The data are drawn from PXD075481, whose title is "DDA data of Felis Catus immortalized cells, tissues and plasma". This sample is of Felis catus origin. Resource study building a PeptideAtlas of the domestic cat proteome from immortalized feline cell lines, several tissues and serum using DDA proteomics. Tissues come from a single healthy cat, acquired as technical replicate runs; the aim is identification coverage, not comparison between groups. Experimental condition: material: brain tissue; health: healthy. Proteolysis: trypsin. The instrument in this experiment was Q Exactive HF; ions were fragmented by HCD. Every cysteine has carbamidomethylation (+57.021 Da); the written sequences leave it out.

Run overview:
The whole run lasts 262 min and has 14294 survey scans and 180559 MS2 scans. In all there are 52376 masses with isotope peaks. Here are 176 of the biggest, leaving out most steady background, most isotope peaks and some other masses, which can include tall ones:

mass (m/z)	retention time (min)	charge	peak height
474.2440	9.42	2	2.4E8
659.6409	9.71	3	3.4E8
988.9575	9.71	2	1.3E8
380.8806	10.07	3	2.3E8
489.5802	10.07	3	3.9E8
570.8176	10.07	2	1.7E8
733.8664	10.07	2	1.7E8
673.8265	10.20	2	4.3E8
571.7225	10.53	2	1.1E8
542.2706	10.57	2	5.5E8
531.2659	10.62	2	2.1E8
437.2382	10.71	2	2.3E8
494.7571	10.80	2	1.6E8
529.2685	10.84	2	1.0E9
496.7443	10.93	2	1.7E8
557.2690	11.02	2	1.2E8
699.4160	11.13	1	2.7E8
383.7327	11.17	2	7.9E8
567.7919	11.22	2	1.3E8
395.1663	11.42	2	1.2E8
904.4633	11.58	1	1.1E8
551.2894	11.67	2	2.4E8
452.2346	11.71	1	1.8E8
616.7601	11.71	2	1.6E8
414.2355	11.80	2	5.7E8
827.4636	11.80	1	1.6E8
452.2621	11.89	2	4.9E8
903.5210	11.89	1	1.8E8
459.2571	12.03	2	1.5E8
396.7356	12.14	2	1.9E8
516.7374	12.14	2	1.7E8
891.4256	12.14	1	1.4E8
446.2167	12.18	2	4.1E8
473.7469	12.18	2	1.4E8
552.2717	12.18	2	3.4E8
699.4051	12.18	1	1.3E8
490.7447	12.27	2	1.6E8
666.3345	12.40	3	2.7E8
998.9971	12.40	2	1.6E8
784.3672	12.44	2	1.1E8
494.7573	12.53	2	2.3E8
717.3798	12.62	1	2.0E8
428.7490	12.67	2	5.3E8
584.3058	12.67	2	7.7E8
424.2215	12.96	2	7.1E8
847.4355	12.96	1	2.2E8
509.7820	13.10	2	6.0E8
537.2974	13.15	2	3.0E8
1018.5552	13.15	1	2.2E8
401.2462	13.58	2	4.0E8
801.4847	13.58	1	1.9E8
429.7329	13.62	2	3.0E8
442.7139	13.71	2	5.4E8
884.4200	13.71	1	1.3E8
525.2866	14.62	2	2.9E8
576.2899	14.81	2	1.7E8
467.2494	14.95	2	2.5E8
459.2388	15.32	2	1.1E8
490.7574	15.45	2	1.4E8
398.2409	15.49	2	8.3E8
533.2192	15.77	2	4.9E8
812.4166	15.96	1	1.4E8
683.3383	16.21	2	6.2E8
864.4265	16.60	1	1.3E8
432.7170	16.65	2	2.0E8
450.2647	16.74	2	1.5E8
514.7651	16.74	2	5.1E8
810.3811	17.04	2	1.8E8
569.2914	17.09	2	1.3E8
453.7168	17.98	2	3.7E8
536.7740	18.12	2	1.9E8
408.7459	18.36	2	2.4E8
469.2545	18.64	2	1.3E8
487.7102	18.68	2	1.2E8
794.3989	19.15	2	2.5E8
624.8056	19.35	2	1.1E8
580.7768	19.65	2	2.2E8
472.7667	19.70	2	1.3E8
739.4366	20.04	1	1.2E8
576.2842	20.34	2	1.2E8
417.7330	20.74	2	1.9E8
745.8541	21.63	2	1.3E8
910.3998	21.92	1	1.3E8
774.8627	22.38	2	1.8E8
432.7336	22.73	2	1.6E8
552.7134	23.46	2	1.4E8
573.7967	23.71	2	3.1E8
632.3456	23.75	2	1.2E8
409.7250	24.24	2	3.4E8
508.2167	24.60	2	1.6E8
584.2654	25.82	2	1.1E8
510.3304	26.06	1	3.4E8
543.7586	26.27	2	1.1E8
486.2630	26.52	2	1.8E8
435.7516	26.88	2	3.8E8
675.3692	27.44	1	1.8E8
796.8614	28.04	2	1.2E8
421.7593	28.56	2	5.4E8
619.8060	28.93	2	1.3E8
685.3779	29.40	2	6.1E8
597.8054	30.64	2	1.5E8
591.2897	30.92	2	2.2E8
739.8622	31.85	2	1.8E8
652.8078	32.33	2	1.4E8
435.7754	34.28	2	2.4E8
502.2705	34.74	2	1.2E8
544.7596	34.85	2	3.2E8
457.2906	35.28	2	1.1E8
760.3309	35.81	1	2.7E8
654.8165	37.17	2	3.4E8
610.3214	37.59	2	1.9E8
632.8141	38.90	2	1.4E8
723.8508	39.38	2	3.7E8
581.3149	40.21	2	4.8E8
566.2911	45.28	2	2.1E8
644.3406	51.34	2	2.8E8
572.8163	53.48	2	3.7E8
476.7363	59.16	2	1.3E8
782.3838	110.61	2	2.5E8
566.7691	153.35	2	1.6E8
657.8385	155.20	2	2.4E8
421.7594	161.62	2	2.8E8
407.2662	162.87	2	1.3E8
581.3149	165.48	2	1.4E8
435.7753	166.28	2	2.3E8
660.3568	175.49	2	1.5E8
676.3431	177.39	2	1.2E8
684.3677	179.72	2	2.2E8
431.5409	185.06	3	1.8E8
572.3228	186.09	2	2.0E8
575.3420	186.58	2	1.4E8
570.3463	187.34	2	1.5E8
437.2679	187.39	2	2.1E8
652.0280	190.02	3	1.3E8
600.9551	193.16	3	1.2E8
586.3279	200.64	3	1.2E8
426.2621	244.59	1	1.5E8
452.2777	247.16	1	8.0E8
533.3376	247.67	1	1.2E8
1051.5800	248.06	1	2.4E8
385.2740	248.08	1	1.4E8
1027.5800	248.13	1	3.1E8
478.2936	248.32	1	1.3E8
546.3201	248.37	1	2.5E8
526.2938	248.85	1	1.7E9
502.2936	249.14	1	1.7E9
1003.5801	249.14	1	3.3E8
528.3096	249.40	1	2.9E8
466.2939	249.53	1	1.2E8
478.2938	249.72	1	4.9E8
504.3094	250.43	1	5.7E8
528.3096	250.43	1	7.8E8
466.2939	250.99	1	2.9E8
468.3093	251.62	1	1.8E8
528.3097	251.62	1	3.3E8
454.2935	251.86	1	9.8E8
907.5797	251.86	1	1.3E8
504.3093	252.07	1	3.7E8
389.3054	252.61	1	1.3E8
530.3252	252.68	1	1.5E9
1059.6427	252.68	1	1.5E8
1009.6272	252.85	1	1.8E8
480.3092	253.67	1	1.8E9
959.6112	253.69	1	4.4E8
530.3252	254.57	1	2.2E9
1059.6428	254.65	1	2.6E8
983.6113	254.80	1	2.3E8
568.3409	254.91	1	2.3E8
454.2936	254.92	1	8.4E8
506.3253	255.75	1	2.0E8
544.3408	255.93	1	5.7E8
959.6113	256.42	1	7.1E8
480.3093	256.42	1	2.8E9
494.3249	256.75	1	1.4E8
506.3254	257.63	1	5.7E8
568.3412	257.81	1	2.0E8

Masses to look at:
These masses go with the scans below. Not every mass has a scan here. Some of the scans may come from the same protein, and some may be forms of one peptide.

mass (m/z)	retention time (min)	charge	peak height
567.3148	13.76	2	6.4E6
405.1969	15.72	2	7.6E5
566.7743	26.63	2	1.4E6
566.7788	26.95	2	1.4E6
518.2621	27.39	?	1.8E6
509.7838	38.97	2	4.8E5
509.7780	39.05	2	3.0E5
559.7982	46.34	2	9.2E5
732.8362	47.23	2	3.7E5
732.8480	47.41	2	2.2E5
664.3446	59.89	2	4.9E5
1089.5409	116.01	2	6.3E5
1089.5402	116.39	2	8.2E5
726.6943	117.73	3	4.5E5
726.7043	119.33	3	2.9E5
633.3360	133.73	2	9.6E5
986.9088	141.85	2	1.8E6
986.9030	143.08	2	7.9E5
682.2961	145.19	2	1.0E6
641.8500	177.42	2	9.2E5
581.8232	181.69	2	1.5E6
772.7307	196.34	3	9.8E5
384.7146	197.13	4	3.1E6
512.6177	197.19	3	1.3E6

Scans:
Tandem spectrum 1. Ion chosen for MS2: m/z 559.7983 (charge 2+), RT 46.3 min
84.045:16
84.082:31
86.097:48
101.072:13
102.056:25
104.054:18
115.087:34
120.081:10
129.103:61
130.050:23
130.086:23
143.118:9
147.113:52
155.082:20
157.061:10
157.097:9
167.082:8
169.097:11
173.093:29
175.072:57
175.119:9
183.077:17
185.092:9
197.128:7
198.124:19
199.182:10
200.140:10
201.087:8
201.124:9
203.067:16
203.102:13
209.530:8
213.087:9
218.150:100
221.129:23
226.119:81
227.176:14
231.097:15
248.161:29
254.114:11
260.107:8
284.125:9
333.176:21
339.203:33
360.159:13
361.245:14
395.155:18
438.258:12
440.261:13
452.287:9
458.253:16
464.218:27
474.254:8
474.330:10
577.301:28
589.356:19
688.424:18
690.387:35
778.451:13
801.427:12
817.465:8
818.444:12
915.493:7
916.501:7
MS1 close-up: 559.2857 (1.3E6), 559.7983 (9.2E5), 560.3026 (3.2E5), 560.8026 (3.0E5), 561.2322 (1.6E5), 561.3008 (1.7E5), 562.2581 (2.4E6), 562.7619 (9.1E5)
Annotation:
147.11  y1 +K
248.16  y2 +T
361.25  y3 +L
474.33  y4 +L
589.36  y5 +D
688.42  y6 +V
817.47  y7 +E
201.09  b2 +EA
129.10  y1-H2O
130.09  y1-NH3
183.08  b2-H2O
284.13  b3-H2O
102.06  a1
173.09  a2
84.05  E-H2O immonium
84.08  K-NH3 immonium
86.10  L/I immonium
Candidate: EATEVDLLTK (confidence 99%)

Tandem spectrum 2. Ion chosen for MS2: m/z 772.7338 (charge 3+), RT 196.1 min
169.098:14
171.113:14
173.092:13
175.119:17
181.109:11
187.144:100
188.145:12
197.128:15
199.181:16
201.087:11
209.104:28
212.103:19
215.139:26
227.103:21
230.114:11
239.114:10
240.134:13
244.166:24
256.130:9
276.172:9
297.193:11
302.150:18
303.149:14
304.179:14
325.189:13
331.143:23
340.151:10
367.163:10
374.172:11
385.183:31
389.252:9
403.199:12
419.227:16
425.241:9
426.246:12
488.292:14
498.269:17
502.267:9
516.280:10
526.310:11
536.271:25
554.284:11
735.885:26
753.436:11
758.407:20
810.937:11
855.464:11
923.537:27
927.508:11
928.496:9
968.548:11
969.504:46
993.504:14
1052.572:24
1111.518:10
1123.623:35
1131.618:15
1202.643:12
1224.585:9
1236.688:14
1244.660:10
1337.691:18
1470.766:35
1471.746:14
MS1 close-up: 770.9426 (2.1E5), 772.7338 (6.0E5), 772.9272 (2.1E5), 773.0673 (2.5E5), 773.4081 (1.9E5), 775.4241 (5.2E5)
Annotation:
419.23  y5
758.41  y8 +PLE
969.50  y10 +PN
1244.66  y12 +FK
1470.77  y14 +PE
735.89  y14^2
993.50  y19^2
171.11  b2 +LG
331.14  b3 +C
173.09  y4-NH3^2
303.15  a3
302.15  internal PGF
325.19  internal NPL
374.17  internal PEF
403.20  internal PGFT
502.27  internal PEFK
516.28  internal PGFTL
Candidate: LGCPGFTLPEFKPNPLEGGASK (confidence 90%)

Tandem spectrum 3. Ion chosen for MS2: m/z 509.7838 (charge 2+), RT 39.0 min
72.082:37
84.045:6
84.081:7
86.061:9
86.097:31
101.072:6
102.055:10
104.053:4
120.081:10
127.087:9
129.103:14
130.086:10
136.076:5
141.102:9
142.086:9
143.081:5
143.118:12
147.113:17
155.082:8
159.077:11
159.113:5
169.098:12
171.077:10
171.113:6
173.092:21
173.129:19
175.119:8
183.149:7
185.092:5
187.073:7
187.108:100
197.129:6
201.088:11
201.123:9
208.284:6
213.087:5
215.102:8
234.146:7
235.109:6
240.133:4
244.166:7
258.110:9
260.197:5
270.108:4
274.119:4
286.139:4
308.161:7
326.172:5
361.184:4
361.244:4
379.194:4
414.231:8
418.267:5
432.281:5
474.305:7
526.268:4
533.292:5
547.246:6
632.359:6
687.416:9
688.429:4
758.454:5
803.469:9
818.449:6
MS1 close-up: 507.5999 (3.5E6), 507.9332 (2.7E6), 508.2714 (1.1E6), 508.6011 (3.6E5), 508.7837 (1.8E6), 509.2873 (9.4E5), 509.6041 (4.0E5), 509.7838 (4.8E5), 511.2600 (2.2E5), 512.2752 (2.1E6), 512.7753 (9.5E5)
Annotation:
147.11  y1 +K
234.15  y2 +S
418.27  y4 +AL
533.29  y5 +D
632.36  y6 +V
818.45  y8 +SV
201.09  b2 +AE
129.10  y1-H2O
130.09  y1-NH3
270.11  b3-H2O
173.09  a2
286.14  internal VDA
72.08  V immonium
84.05  E-H2O immonium
84.08  K-NH3 immonium
86.10  L/I immonium
102.06  E immonium
Candidate: AESVVDALSK (confidence 90%)

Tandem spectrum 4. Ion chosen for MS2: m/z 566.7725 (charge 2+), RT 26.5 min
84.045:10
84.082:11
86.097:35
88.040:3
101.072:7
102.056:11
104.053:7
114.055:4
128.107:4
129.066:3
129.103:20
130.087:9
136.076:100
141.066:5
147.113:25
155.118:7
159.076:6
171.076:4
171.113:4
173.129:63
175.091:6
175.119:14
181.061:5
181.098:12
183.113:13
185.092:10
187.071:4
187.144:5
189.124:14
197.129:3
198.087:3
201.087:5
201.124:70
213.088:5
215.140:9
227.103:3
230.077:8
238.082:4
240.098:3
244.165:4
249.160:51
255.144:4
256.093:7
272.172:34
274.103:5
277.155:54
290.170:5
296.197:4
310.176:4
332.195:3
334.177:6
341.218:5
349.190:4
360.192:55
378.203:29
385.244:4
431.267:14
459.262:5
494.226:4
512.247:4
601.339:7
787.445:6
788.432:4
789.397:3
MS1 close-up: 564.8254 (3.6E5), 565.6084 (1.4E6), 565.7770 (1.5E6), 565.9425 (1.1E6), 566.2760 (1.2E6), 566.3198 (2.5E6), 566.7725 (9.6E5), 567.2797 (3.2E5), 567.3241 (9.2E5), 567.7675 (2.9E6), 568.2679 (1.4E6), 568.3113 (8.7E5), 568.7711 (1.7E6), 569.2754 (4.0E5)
Annotation:
147.11  y1 +K
349.19  y3 +AM
512.25  y4 +Y
201.12  b2 +VT
129.10  y1-H2O
130.09  y1-NH3
183.11  b2-H2O
173.13  a2
84.05  E-H2O immonium
84.08  K-NH3 immonium
101.07  Q immonium
102.06  E immonium
104.05  M immonium
136.08  Y immonium
Candidate: VTEQYYAMK (confidence 90%)

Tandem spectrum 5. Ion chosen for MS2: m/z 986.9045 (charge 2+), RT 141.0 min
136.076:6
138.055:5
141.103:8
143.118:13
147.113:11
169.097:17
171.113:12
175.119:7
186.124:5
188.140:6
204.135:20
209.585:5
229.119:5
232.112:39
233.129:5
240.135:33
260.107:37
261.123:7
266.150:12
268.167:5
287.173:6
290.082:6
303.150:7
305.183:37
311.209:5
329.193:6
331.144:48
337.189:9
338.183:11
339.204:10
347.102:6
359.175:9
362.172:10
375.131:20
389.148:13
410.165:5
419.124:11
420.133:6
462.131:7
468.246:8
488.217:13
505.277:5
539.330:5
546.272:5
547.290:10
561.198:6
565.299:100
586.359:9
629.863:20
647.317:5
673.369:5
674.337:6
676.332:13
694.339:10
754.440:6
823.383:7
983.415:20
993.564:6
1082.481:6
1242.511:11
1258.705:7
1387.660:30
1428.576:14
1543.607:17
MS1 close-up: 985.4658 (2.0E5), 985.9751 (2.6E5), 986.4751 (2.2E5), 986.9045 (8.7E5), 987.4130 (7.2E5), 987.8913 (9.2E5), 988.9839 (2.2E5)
Annotation:
147.11  y1 +K
204.14  y2 +G
305.18  y3 +T
468.25  y4 +Y
565.30  y5 +P
694.34  y6 +E
823.38  y7 +E
983.42  y8 +C
1082.48  y9 +V
1242.51  y10 +C
1428.58  y12 +GE
1543.61  y13 +D
171.11  b2 +GL
331.14  b3 +C
186.12  y2-H2O
287.17  y3-H2O
547.29  y5-H2O
676.33  y6-H2O
143.12  a2
303.15  a3
232.11  internal CV-CO
233.13  internal PY-CO
260.11  internal CV
261.12  internal PY
290.08  internal EC
347.10  internal GEC
362.17  internal PYT
375.13  internal CVD
389.15  internal ECV
419.12  internal CEE
462.13  internal DGEC
488.22  internal LCVD
136.08  Y immonium
Candidate: GLCVDGECVCEEPYTGK (confidence 99%)

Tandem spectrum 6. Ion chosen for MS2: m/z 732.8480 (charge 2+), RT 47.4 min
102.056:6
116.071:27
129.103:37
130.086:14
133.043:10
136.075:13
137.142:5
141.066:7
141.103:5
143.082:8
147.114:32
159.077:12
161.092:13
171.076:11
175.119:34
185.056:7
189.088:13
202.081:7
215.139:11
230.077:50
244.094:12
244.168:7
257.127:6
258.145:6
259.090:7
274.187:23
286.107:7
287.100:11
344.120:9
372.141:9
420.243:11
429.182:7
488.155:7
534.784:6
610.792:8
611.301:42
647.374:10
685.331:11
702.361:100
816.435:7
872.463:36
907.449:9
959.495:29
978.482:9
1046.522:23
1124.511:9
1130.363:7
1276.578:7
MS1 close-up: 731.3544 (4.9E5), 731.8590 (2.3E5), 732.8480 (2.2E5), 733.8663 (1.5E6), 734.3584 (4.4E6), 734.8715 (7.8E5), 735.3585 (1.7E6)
Annotation:
175.12  y1 +R
274.19  y2 +V
702.36  y6
872.46  y8 +GL
959.50  y9 +S
1046.52  y10 +S
1276.58  y12 +DD
189.09  b2 +ST
685.33  y6-NH3
171.08  b2-H2O
286.11  b3-H2O
488.16  b5-H2O
161.09  a2
258.15  internal SGL
429.18  internal PAME
102.06  E immonium
Candidate: STDDSSGLPAMEVR (confidence 90%)

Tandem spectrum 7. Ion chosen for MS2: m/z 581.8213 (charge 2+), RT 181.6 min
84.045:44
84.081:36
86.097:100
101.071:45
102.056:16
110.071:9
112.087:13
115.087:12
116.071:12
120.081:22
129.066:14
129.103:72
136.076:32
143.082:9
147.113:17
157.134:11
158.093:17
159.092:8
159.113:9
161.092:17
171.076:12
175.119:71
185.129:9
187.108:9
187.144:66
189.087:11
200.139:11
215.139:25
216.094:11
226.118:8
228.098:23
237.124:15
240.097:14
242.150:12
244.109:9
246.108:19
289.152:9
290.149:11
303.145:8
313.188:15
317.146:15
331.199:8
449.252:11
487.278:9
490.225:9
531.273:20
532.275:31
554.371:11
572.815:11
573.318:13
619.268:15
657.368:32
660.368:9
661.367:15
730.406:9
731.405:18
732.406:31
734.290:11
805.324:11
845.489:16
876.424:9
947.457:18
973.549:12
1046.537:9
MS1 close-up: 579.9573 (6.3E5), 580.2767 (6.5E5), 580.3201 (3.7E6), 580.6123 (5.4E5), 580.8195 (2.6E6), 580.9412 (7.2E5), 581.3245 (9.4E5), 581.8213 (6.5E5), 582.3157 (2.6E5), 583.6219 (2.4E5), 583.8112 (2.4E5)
Annotation:
175.12  y1 +R
657.37  y6
187.11  b2 +VS
158.09  y1-NH3
1046.54  y9-NH3
159.11  a2
572.82  parent-H2O^2
573.32  parent-NH3^2
84.05  Q-NH3 immonium
101.07  Q immonium
112.09  R-NH3 immonium
136.08  Y immonium
Candidate: VSYRPTQVGR (confidence 50%)

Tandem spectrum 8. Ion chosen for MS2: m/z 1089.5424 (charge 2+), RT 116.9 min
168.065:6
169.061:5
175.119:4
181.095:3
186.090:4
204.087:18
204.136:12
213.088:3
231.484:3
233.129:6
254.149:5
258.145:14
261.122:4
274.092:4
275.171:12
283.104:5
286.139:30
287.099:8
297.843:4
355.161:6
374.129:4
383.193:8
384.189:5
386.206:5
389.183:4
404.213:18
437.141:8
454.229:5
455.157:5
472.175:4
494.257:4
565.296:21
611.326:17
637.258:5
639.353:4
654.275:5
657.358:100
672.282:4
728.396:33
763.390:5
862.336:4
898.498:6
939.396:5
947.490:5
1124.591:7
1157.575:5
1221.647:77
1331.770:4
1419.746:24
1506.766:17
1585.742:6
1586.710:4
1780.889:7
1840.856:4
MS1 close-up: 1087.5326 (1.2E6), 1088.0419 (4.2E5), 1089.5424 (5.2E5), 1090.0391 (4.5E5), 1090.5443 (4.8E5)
Annotation:
204.14  y2 +GK
275.17  y3 +A
404.21  y4 +E
657.36  y7 +PGV
728.40  y8 +A
898.50  y10 +GL
1124.59  y12 +PE
1221.65  y13 +P
611.33  y13^2
1419.75  y15 +PT
1506.77  y16 +S
186.09  b2 +GQ
472.18  b6
672.28  b8 +SI
258.15  y3-NH3
386.21  y4-H2O
639.35  y7-H2O
169.06  b2-NH3
283.10  b4-NH3
455.16  b6-NH3
654.28  b8-H2O
254.15  internal PGV
286.14  internal SPT
287.10  internal GGGD
383.19  internal SPTP
454.23  internal PGVEA
494.26  internal PPEGL
565.30  internal PPEGLA
Candidate: GQGGGDSISPTPPEGLAPGVEAGK (confidence 99%)

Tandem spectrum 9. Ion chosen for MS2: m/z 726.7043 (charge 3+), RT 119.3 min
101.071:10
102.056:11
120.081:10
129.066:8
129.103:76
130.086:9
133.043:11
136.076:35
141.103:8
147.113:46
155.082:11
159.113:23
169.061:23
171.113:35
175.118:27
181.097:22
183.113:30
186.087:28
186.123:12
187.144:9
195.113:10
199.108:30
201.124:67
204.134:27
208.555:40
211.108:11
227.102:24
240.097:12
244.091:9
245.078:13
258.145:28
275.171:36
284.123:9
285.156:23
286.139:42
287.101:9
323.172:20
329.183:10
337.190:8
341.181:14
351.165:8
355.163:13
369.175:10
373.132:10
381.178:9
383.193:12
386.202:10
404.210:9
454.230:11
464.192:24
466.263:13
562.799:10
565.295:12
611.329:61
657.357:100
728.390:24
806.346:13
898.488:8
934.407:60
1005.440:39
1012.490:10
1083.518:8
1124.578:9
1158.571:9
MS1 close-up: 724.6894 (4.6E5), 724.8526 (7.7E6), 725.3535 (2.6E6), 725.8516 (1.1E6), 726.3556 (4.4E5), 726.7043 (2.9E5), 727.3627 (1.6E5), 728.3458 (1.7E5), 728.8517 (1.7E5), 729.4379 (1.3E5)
The same neutral mass as scan 8, in a different charge state, but 2 min later. Shared peaks include scan 8's y2, y3, y4, y7, y8, y10, y12 and y13^2.
Annotation:
147.11  y1 +K
204.13  y2 +G
275.17  y3 +A
404.21  y4 +E
657.36  y7 +PGV
329.18  y7^2
728.39  y8 +A
898.49  y10 +GL
1124.58  y12 +PE
562.80  y12^2
611.33  y13^2 +P
186.09  b2 +GQ
129.10  y1-H2O
130.09  y1-NH3
186.12  y2-H2O
258.15  y3-NH3
386.20  y4-H2O
169.06  b2-NH3
284.12  internal PEG
286.14  internal SPT
381.18  internal PPEG
383.19  internal SPTP
454.23  internal PGVEA
565.30  internal PPEGLA
101.07  Q immonium
102.06  E immonium
Candidate: GQGGGDSISPTPPEGLAPGVEAGK (confidence 90%)

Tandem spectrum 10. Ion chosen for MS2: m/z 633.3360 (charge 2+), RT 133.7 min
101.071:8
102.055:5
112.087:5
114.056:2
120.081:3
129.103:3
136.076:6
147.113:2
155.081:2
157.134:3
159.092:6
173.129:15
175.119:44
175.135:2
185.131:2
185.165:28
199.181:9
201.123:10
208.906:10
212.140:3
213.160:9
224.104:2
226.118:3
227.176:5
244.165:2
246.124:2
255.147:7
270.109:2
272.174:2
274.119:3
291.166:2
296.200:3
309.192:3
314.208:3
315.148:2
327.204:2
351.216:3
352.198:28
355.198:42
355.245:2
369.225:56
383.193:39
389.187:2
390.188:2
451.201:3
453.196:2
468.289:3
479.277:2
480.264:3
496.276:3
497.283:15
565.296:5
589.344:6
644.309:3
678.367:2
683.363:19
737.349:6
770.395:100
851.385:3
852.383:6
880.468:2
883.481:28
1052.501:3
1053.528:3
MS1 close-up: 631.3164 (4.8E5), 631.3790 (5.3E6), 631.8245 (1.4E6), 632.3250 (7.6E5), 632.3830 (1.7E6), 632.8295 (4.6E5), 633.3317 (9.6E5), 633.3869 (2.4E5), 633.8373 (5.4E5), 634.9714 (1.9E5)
Annotation:
175.12  y1 +R
272.17  y2 +P
369.23  y3 +P
497.28  y4 +Q
683.36  y5 +W
770.40  y6 +S
883.48  y7 +I
270.11  b3 +(pyro)-QSA
383.19  b4 +L
496.28  b5 +I
255.15  y2-NH3
351.22  y3-H2O
352.20  y3-NH3
479.28  y4-H2O
565.30  b6-H2O
355.20  a4
157.13  internal AL-CO
173.13  internal IS-CO
185.13  internal AL
199.18  internal LI-CO
201.12  internal IS
226.12  internal QP
227.18  internal LI
246.12  internal SW-CO
274.12  internal SW
296.20  internal LIS-H2O
314.21  internal LIS
315.15  internal WQ
101.07  Q immonium
112.09  R-NH3 immonium
159.09  W immonium
Candidate: (pyro)-QSALISWQPPR (confidence 99%)

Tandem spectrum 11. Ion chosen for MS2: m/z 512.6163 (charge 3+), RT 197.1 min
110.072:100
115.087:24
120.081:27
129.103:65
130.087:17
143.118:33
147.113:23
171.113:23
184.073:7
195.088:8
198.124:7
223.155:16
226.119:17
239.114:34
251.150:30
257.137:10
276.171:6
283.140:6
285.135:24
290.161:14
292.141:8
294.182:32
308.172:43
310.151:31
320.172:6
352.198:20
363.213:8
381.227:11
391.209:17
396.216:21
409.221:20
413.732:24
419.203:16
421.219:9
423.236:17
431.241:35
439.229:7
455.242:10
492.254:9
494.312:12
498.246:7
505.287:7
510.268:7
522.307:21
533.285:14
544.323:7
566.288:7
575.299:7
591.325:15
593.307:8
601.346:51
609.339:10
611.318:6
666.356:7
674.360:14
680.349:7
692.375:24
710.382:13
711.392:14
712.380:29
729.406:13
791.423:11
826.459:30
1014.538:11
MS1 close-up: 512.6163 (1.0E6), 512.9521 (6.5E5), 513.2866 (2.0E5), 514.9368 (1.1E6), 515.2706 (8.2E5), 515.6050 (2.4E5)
Annotation:
147.11  y1 +K
294.18  y2 +F
431.24  y3 +H
544.32  y4 +L
601.35  y5 +G
729.41  y6 +Q
826.46  y7 +P
413.73  y7^2
1014.54  y9 +ST
171.11  b2 +VA
409.22  b4 +TH
522.31  b5 +L
609.34  b6 +S
710.38  b7 +T
129.10  y1-H2O
130.09  y1-NH3
276.17  y2-H2O
712.38  y6-NH3
674.36  y12-H2O^2
391.21  b4-H2O
591.33  b6-H2O
692.38  b7-H2O
143.12  a2
381.23  a4
494.31  a5
198.12  internal PQ-CO
223.16  internal HL-CO
226.12  internal PQ
239.11  internal TH
251.15  internal HL
283.14  internal PQG
285.14  internal HF
292.14  internal ATH-H2O
308.17  internal GLH
310.15  internal ATH
352.20  internal THL
423.24  internal ATHL
439.23  internal THLS
455.24  internal GLHF
533.29  internal PQGLH
680.35  internal PQGLHF
110.07  H immonium
120.08  F immonium
Candidate: VATHLSTPQGLHFK (confidence 98%)

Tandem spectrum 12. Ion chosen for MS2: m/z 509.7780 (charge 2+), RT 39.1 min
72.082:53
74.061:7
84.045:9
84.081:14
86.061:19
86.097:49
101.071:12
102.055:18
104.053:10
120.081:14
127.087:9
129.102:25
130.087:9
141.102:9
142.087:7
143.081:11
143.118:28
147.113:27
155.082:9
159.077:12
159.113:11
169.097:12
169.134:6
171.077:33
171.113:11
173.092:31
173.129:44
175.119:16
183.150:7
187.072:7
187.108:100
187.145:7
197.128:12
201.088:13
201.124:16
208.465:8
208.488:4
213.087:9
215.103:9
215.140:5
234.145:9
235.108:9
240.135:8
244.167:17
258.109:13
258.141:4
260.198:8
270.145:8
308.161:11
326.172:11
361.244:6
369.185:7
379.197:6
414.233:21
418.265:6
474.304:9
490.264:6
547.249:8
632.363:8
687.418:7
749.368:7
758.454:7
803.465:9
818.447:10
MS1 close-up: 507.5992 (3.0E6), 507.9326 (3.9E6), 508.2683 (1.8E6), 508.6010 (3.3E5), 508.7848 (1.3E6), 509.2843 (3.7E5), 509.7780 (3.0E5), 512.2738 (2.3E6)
Same precursor as scan 3 and at about the same time. The peaks in common include scan 3's b2, y1, y2, y4 and y6.
Annotation:
147.11  y1 +K
234.15  y2 +S
418.27  y4 +AL
632.36  y6 +VD
201.09  b2 +AE
129.10  y1-H2O
130.09  y1-NH3
173.09  a2
72.08  V immonium
84.05  E-H2O immonium
84.08  K-NH3 immonium
86.10  L/I immonium
102.06  E immonium
Candidate: AESVVDALSK (confidence 98%)

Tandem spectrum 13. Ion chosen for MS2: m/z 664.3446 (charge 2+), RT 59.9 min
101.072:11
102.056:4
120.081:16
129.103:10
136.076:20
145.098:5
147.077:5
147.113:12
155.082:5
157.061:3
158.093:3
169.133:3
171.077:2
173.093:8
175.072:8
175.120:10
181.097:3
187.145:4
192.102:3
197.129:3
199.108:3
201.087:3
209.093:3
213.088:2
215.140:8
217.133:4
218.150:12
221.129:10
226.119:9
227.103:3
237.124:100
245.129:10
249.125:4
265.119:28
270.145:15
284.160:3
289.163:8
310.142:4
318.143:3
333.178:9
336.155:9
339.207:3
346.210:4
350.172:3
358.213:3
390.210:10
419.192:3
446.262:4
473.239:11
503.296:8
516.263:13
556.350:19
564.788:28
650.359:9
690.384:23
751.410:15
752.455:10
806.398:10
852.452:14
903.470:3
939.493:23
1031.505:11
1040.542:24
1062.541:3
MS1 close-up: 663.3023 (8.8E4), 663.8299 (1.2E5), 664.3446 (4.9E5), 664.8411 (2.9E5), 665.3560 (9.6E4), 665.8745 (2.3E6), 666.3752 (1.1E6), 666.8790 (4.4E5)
Annotation:
175.12  y1 +R
289.16  y3 +GG
390.21  y4 +T
503.30  y5 +I
650.36  y6 +F
751.41  y7 +T
852.45  y8 +T
939.49  y9 +S
1040.54  y10 +T
175.07  b2 +SS
158.09  y1-NH3
157.06  b2-H2O
270.15  b3-H2O
147.08  a2
350.17  internal TTF
120.08  F immonium
Candidate: SSLTSTTFITGGR (confidence 99%)

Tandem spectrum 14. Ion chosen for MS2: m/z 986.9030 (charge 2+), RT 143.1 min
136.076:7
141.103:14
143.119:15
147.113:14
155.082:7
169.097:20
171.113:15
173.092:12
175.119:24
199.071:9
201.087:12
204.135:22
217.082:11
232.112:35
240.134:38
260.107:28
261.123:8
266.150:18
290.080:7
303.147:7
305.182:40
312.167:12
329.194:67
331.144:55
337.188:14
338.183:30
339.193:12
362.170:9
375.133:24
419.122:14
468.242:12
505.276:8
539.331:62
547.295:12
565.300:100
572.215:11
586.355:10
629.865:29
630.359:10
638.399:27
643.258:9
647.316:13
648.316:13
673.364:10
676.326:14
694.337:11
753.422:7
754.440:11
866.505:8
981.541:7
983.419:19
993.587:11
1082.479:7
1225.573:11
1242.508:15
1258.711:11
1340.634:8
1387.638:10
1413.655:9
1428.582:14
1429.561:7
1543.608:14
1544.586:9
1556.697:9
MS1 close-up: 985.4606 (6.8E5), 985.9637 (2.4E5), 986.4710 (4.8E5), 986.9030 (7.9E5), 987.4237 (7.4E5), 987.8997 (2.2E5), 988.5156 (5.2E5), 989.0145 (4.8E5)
Same precursor as scan 5, but 2 min later. Recurring here: that scan's y4, y5, y6, y8, y9, y10, y12 and y13.
Annotation:
147.11  y1 +K
204.14  y2 +G
305.18  y3 +T
468.24  y4 +Y
565.30  y5 +P
694.34  y6 +E
983.42  y8 +CE
1082.48  y9 +V
1242.51  y10 +C
1428.58  y12 +GE
1543.61  y13 +D
171.11  b2 +GL
331.14  b3 +C
676.33  y6-H2O
143.12  a2
303.15  a3
362.17  internal PYT
375.13  internal CVD
419.12  internal CEE
136.08  Y immonium
Candidate: GLCVDGECVCEEPYTGK (confidence 99%)

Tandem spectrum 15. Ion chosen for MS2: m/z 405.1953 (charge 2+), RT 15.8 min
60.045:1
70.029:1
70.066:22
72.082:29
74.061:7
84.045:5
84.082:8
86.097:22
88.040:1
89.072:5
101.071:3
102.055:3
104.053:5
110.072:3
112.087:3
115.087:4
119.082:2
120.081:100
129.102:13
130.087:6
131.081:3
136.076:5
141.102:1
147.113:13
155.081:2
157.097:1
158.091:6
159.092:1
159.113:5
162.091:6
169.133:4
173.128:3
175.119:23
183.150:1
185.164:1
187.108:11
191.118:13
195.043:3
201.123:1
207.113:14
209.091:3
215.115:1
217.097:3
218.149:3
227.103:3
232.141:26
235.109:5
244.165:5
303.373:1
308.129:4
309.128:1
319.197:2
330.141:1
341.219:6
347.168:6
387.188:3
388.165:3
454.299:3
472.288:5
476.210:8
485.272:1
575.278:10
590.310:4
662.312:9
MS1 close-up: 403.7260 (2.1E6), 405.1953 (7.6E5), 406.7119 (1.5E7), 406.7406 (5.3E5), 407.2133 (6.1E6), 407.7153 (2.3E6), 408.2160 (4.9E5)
Annotation:
175.12  y1 +R
232.14  y2 +G
347.17  y3 +D
476.21  y4 +E
575.28  y5 +V
662.31  y6 +S
235.11  b2 +FS
158.09  y1-NH3
215.12  y2-NH3
330.14  y3-NH3
217.10  b2-H2O
207.11  a2
159.11  internal SV-CO
187.11  internal SV
60.05  S immonium
72.08  V immonium
84.05  E-H2O immonium
88.04  D immonium
102.06  E immonium
112.09  R-NH3 immonium
120.08  F immonium
Candidate: FSVEDGR (confidence 99%)

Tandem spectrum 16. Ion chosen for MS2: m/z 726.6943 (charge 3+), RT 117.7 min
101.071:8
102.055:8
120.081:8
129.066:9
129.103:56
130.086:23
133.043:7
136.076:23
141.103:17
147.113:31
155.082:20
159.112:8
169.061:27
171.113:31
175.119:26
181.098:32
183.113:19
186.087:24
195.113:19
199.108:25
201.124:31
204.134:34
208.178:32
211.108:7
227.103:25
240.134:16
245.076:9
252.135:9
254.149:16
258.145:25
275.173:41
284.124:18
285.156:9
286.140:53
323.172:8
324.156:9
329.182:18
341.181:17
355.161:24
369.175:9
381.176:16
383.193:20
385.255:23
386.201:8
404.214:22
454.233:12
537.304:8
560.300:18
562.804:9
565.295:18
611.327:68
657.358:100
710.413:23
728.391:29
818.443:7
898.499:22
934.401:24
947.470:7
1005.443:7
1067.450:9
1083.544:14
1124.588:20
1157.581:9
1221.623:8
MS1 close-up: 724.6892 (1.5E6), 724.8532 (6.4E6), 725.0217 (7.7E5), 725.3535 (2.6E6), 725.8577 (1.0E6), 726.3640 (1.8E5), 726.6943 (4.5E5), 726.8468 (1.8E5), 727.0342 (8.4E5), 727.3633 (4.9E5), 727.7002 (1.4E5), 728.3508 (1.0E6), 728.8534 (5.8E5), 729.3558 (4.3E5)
The same neutral mass as scan 8, in a different charge state. The peaks in common include that scan's y2, y3, y4, y7, y8, y10, y12 and y13^2.
Annotation:
147.11  y1 +K
204.13  y2 +G
275.17  y3 +A
404.21  y4 +E
560.30  y6 +GV
657.36  y7 +P
329.18  y7^2
728.39  y8 +A
898.50  y10 +GL
1124.59  y12 +PE
562.80  y12^2
611.33  y13^2 +P
186.09  b2 +GQ
129.10  y1-H2O
130.09  y1-NH3
258.15  y3-NH3
386.20  y4-H2O
169.06  b2-NH3
254.15  internal PGV
284.12  internal PEG
286.14  internal SPT
324.16  internal PPE
381.18  internal PPEG
383.19  internal SPTP
454.23  internal PGVEA
565.30  internal PPEGLA
101.07  Q immonium
102.06  E immonium
Candidate: GQGGGDSISPTPPEGLAPGVEAGK (confidence 90%)

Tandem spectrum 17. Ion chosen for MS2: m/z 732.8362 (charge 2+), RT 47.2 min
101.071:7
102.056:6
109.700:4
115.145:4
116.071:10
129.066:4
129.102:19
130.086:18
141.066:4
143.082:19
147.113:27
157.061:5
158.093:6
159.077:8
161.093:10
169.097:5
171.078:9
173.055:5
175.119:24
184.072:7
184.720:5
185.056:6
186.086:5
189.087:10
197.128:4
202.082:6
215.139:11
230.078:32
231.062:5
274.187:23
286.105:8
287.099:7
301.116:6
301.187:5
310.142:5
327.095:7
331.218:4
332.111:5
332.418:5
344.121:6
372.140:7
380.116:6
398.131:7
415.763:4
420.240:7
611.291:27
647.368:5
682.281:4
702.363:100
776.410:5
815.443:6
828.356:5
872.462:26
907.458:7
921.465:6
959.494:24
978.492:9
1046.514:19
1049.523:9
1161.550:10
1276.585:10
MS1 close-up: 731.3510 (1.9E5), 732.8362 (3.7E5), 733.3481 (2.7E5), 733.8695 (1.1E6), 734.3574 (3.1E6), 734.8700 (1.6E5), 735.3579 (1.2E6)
The same precursor as scan 6 and at about the same time. Recurring here: scan 6's b2, y1, y2, y6, y8, y9, y10 and y12.
Annotation:
175.12  y1 +R
274.19  y2 +V
702.36  y6
815.44  y7 +L
872.46  y8 +G
959.49  y9 +S
1046.51  y10 +S
1161.55  y11 +D
1276.59  y12 +D
189.09  b2 +ST
158.09  y1-NH3
171.08  b2-H2O
286.11  b3-H2O
161.09  a2
169.10  internal PA
231.06  internal DD
332.11  internal TDD
102.06  E immonium
Candidate: STDDSSGLPAMEVR (confidence 99%)

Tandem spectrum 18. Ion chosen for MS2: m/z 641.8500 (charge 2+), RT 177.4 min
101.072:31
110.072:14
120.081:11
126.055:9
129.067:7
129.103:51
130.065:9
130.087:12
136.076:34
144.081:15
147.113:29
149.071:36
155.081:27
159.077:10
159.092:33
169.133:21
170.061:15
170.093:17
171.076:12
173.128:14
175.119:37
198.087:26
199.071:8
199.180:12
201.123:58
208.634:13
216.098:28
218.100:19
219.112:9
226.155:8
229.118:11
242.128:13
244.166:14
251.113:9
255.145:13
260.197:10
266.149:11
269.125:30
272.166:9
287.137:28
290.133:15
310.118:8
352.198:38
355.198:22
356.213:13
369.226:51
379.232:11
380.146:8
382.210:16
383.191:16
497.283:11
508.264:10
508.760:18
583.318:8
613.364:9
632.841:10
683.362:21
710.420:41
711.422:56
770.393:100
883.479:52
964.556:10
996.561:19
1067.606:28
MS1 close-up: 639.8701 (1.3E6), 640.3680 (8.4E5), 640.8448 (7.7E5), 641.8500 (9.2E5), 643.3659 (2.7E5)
Compared with scan 10, the neutral mass is about 17.03 Da heavier. The peaks in common include scan 10's y1, y3, y4, y5, y6 and y7. Moved by the same mass: that scan's b3 to 287.14.
Annotation:
175.12  y1 +R
369.23  y3 +PP
497.28  y4 +Q
683.36  y5 +W
770.39  y6 +S
883.48  y7 +I
996.56  y8 +L
1067.61  y9 +A
216.10  b2 +QS
287.14  b3 +A
255.15  y2-NH3
352.20  y3-NH3
198.09  b2-H2O
199.07  b2-NH3
269.13  b3-H2O
382.21  b4-H2O
383.19  b4-NH3
101.07  a1
632.84  parent-H2O^2
159.08  internal SA
173.13  internal IS-CO
201.12  internal IS
159.09  W immonium
Candidate: QSALISWQPPR (confidence 99%)

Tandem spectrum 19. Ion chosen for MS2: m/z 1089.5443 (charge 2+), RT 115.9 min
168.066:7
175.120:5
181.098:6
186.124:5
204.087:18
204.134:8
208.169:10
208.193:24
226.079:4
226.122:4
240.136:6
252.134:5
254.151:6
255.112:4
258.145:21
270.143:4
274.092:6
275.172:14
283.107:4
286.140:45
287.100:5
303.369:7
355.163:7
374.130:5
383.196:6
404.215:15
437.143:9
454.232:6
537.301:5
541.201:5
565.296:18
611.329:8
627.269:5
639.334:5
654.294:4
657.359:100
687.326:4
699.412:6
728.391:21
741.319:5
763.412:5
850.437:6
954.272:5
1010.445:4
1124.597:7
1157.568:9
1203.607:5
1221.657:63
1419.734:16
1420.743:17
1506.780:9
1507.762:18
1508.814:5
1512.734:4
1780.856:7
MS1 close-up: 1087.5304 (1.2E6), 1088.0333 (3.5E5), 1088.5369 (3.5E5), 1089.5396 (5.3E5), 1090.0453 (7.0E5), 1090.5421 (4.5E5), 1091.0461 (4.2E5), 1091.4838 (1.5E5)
Same precursor as scan 8. Recurring here: scan 8's y3, y4, y7, y8, y12, y13, y13^2 and y16.
Annotation:
204.13  y2 +GK
275.17  y3 +A
404.22  y4 +E
657.36  y7 +PGV
728.39  y8 +A
1124.60  y12
1221.66  y13 +P
611.33  y13^2
1506.78  y16 +SPT
186.12  y2-H2O
258.15  y3-NH3
283.11  b4-NH3
541.20  b7-H2O
741.32  b9-H2O
254.15  internal PGV
286.14  internal SPT
287.10  internal GGGD
383.20  internal SPTP
454.23  internal PGVEA
565.30  internal PPEGLA
Candidate: GQGGGDSISPTPPEGLAPGVEAGK (confidence 90%)

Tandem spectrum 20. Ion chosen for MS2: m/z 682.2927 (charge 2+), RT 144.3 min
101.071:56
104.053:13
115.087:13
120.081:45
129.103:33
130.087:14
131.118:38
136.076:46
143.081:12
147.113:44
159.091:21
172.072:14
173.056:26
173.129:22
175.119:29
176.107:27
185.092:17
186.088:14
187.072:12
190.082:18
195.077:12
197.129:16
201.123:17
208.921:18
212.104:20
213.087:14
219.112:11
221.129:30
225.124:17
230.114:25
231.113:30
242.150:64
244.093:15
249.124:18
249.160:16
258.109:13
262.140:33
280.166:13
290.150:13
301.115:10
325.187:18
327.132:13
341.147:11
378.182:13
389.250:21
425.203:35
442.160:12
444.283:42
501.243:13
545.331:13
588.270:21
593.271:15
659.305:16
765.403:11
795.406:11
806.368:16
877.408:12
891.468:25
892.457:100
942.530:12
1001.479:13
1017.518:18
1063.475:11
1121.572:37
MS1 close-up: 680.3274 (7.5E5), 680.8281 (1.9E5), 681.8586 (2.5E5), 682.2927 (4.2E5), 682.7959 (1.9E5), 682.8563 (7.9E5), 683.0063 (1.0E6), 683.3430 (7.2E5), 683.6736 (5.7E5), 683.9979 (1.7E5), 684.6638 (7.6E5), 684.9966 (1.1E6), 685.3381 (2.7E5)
Annotation:
147.11  y1 +K
262.14  y2 +D
425.20  y3 +Y
588.27  y4 +Y
659.31  y5 +A
806.37  y6 +F
877.41  y7 +A
1063.48  y9 +DA
173.06  b2 +DG
301.12  b3 +Q
129.10  y1-H2O
130.09  y1-NH3
258.11  internal DAA
290.15  internal AAF
442.16  internal YYD
101.07  Q immonium
120.08  F immonium
136.08  Y immonium
Candidate: DGQDAAFAYYDK (confidence 99%)

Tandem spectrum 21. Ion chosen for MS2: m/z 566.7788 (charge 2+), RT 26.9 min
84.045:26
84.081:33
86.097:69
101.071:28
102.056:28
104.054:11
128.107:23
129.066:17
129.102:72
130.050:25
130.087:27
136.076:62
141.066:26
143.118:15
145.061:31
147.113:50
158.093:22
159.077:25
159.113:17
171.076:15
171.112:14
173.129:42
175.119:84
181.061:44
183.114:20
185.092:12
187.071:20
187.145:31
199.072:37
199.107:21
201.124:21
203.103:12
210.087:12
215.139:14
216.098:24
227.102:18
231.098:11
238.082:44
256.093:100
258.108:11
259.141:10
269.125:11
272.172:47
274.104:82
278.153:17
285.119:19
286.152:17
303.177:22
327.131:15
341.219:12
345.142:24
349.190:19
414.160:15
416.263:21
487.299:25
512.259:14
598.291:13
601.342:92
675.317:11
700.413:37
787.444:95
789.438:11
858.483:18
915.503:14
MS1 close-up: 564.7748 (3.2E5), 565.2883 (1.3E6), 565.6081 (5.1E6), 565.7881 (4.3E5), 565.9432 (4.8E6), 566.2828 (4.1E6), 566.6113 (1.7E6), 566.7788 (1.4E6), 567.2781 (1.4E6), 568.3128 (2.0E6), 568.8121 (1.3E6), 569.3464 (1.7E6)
The same precursor as scan 4 and at about the same time. Recurring here: scan 4's b2, y1, y3 and y4.
Annotation:
147.11  y1 +K
278.15  y2 +M
349.19  y3 +A
512.26  y4 +Y
675.32  y5 +Y
201.12  b2 +VT
129.10  y1-H2O
130.09  y1-NH3
183.11  b2-H2O
173.13  a2
84.05  E-H2O immonium
84.08  K-NH3 immonium
101.07  Q immonium
102.06  E immonium
104.05  M immonium
136.08  Y immonium
Candidate: VTEQYYAMK (confidence 99%)

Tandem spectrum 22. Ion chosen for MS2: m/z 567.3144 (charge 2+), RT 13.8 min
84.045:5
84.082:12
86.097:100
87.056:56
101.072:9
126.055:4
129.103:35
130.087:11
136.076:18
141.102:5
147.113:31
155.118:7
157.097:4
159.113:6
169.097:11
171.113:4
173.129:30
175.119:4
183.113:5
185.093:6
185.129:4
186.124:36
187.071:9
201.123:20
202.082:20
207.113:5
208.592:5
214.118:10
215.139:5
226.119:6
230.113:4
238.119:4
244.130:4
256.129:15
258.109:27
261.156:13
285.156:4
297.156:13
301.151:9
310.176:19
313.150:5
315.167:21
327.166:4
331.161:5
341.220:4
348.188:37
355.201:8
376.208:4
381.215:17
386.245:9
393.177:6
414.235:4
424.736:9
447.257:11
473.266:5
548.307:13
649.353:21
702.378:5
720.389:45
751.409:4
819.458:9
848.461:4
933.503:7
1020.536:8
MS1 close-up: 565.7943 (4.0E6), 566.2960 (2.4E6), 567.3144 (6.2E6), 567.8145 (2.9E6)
Annotation:
147.11  y1 +K
261.16  y2 +N
348.19  y3 +S
447.26  y4 +V
548.31  y5 +T
649.35  y6 +T
720.39  y7 +A
819.46  y8 +V
933.50  y9 +N
1020.54  y10 +S
201.12  b2 +LS
315.17  b3 +N
414.24  b4 +V
129.10  y1-H2O
130.09  y1-NH3
244.13  y2-NH3
331.16  y3-NH3
702.38  y7-H2O
183.11  b2-H2O
297.16  b3-H2O
173.13  a2
171.11  internal VA
186.12  internal NV-CO
202.08  internal SN
214.12  internal NV
285.16  internal NVA
301.15  internal SNV
84.08  K-NH3 immonium
86.10  L/I immonium
87.06  N immonium
Candidate: LSNVATTVSNK (confidence 99%)

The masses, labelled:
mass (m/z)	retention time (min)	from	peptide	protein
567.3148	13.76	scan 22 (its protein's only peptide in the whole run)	LSNVATTVSNK	SLC32A1 (rests on one peptide)
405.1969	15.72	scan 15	FSVEDGR	TNR
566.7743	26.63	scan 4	VTEQYYAMK	PRKACB
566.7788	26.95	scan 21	VTEQYYAMK	PRKACB
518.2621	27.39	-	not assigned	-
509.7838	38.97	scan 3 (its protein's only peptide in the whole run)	AESVVDALSK	AASS (rests on one peptide)
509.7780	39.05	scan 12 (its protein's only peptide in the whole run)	AESVVDALSK	AASS (rests on one peptide)
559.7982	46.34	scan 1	EATEVDLLTK	ABCF2
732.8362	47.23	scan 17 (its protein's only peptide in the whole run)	STDDSSGLPAMEVR	UNC5A (rests on one peptide)
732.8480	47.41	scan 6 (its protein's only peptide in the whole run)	STDDSSGLPAMEVR	UNC5A (rests on one peptide)
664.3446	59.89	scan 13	SSLTSTTFITGGR	TNR
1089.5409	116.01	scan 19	GQGGGDSISPTPPEGLAPGVEAGK	ABR
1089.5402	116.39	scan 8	GQGGGDSISPTPPEGLAPGVEAGK	ABR
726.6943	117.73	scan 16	GQGGGDSISPTPPEGLAPGVEAGK	ABR
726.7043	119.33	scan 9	GQGGGDSISPTPPEGLAPGVEAGK	ABR
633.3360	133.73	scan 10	(pyro)-QSALISWQPPR	TNR
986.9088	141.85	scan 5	GLCVDGECVCEEPYTGK	TNR
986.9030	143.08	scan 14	GLCVDGECVCEEPYTGK	TNR
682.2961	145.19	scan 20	DGQDAAFAYYDK	TNR
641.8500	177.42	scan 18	QSALISWQPPR	TNR
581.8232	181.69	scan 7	VSYRPTQVGR (only a guess)	TNR, if the peptide is right
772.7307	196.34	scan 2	LGCPGFTLPEFKPNPLEGGASK	GCLC
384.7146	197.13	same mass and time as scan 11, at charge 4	VATHLSTPQGLHFK	TNR
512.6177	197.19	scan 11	VATHLSTPQGLHFK	TNR

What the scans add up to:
- Scans 5, 10, 11, 13, 14, 15, 18 and 20: 6 peptides of Tenascin R (TNR, A0ABI7WG18). These scans cover residues 243-259, 411-424, 1055-1065, 1118-1130 and 1232-1250 of its 1358 residues. Scan 7 may belong here too.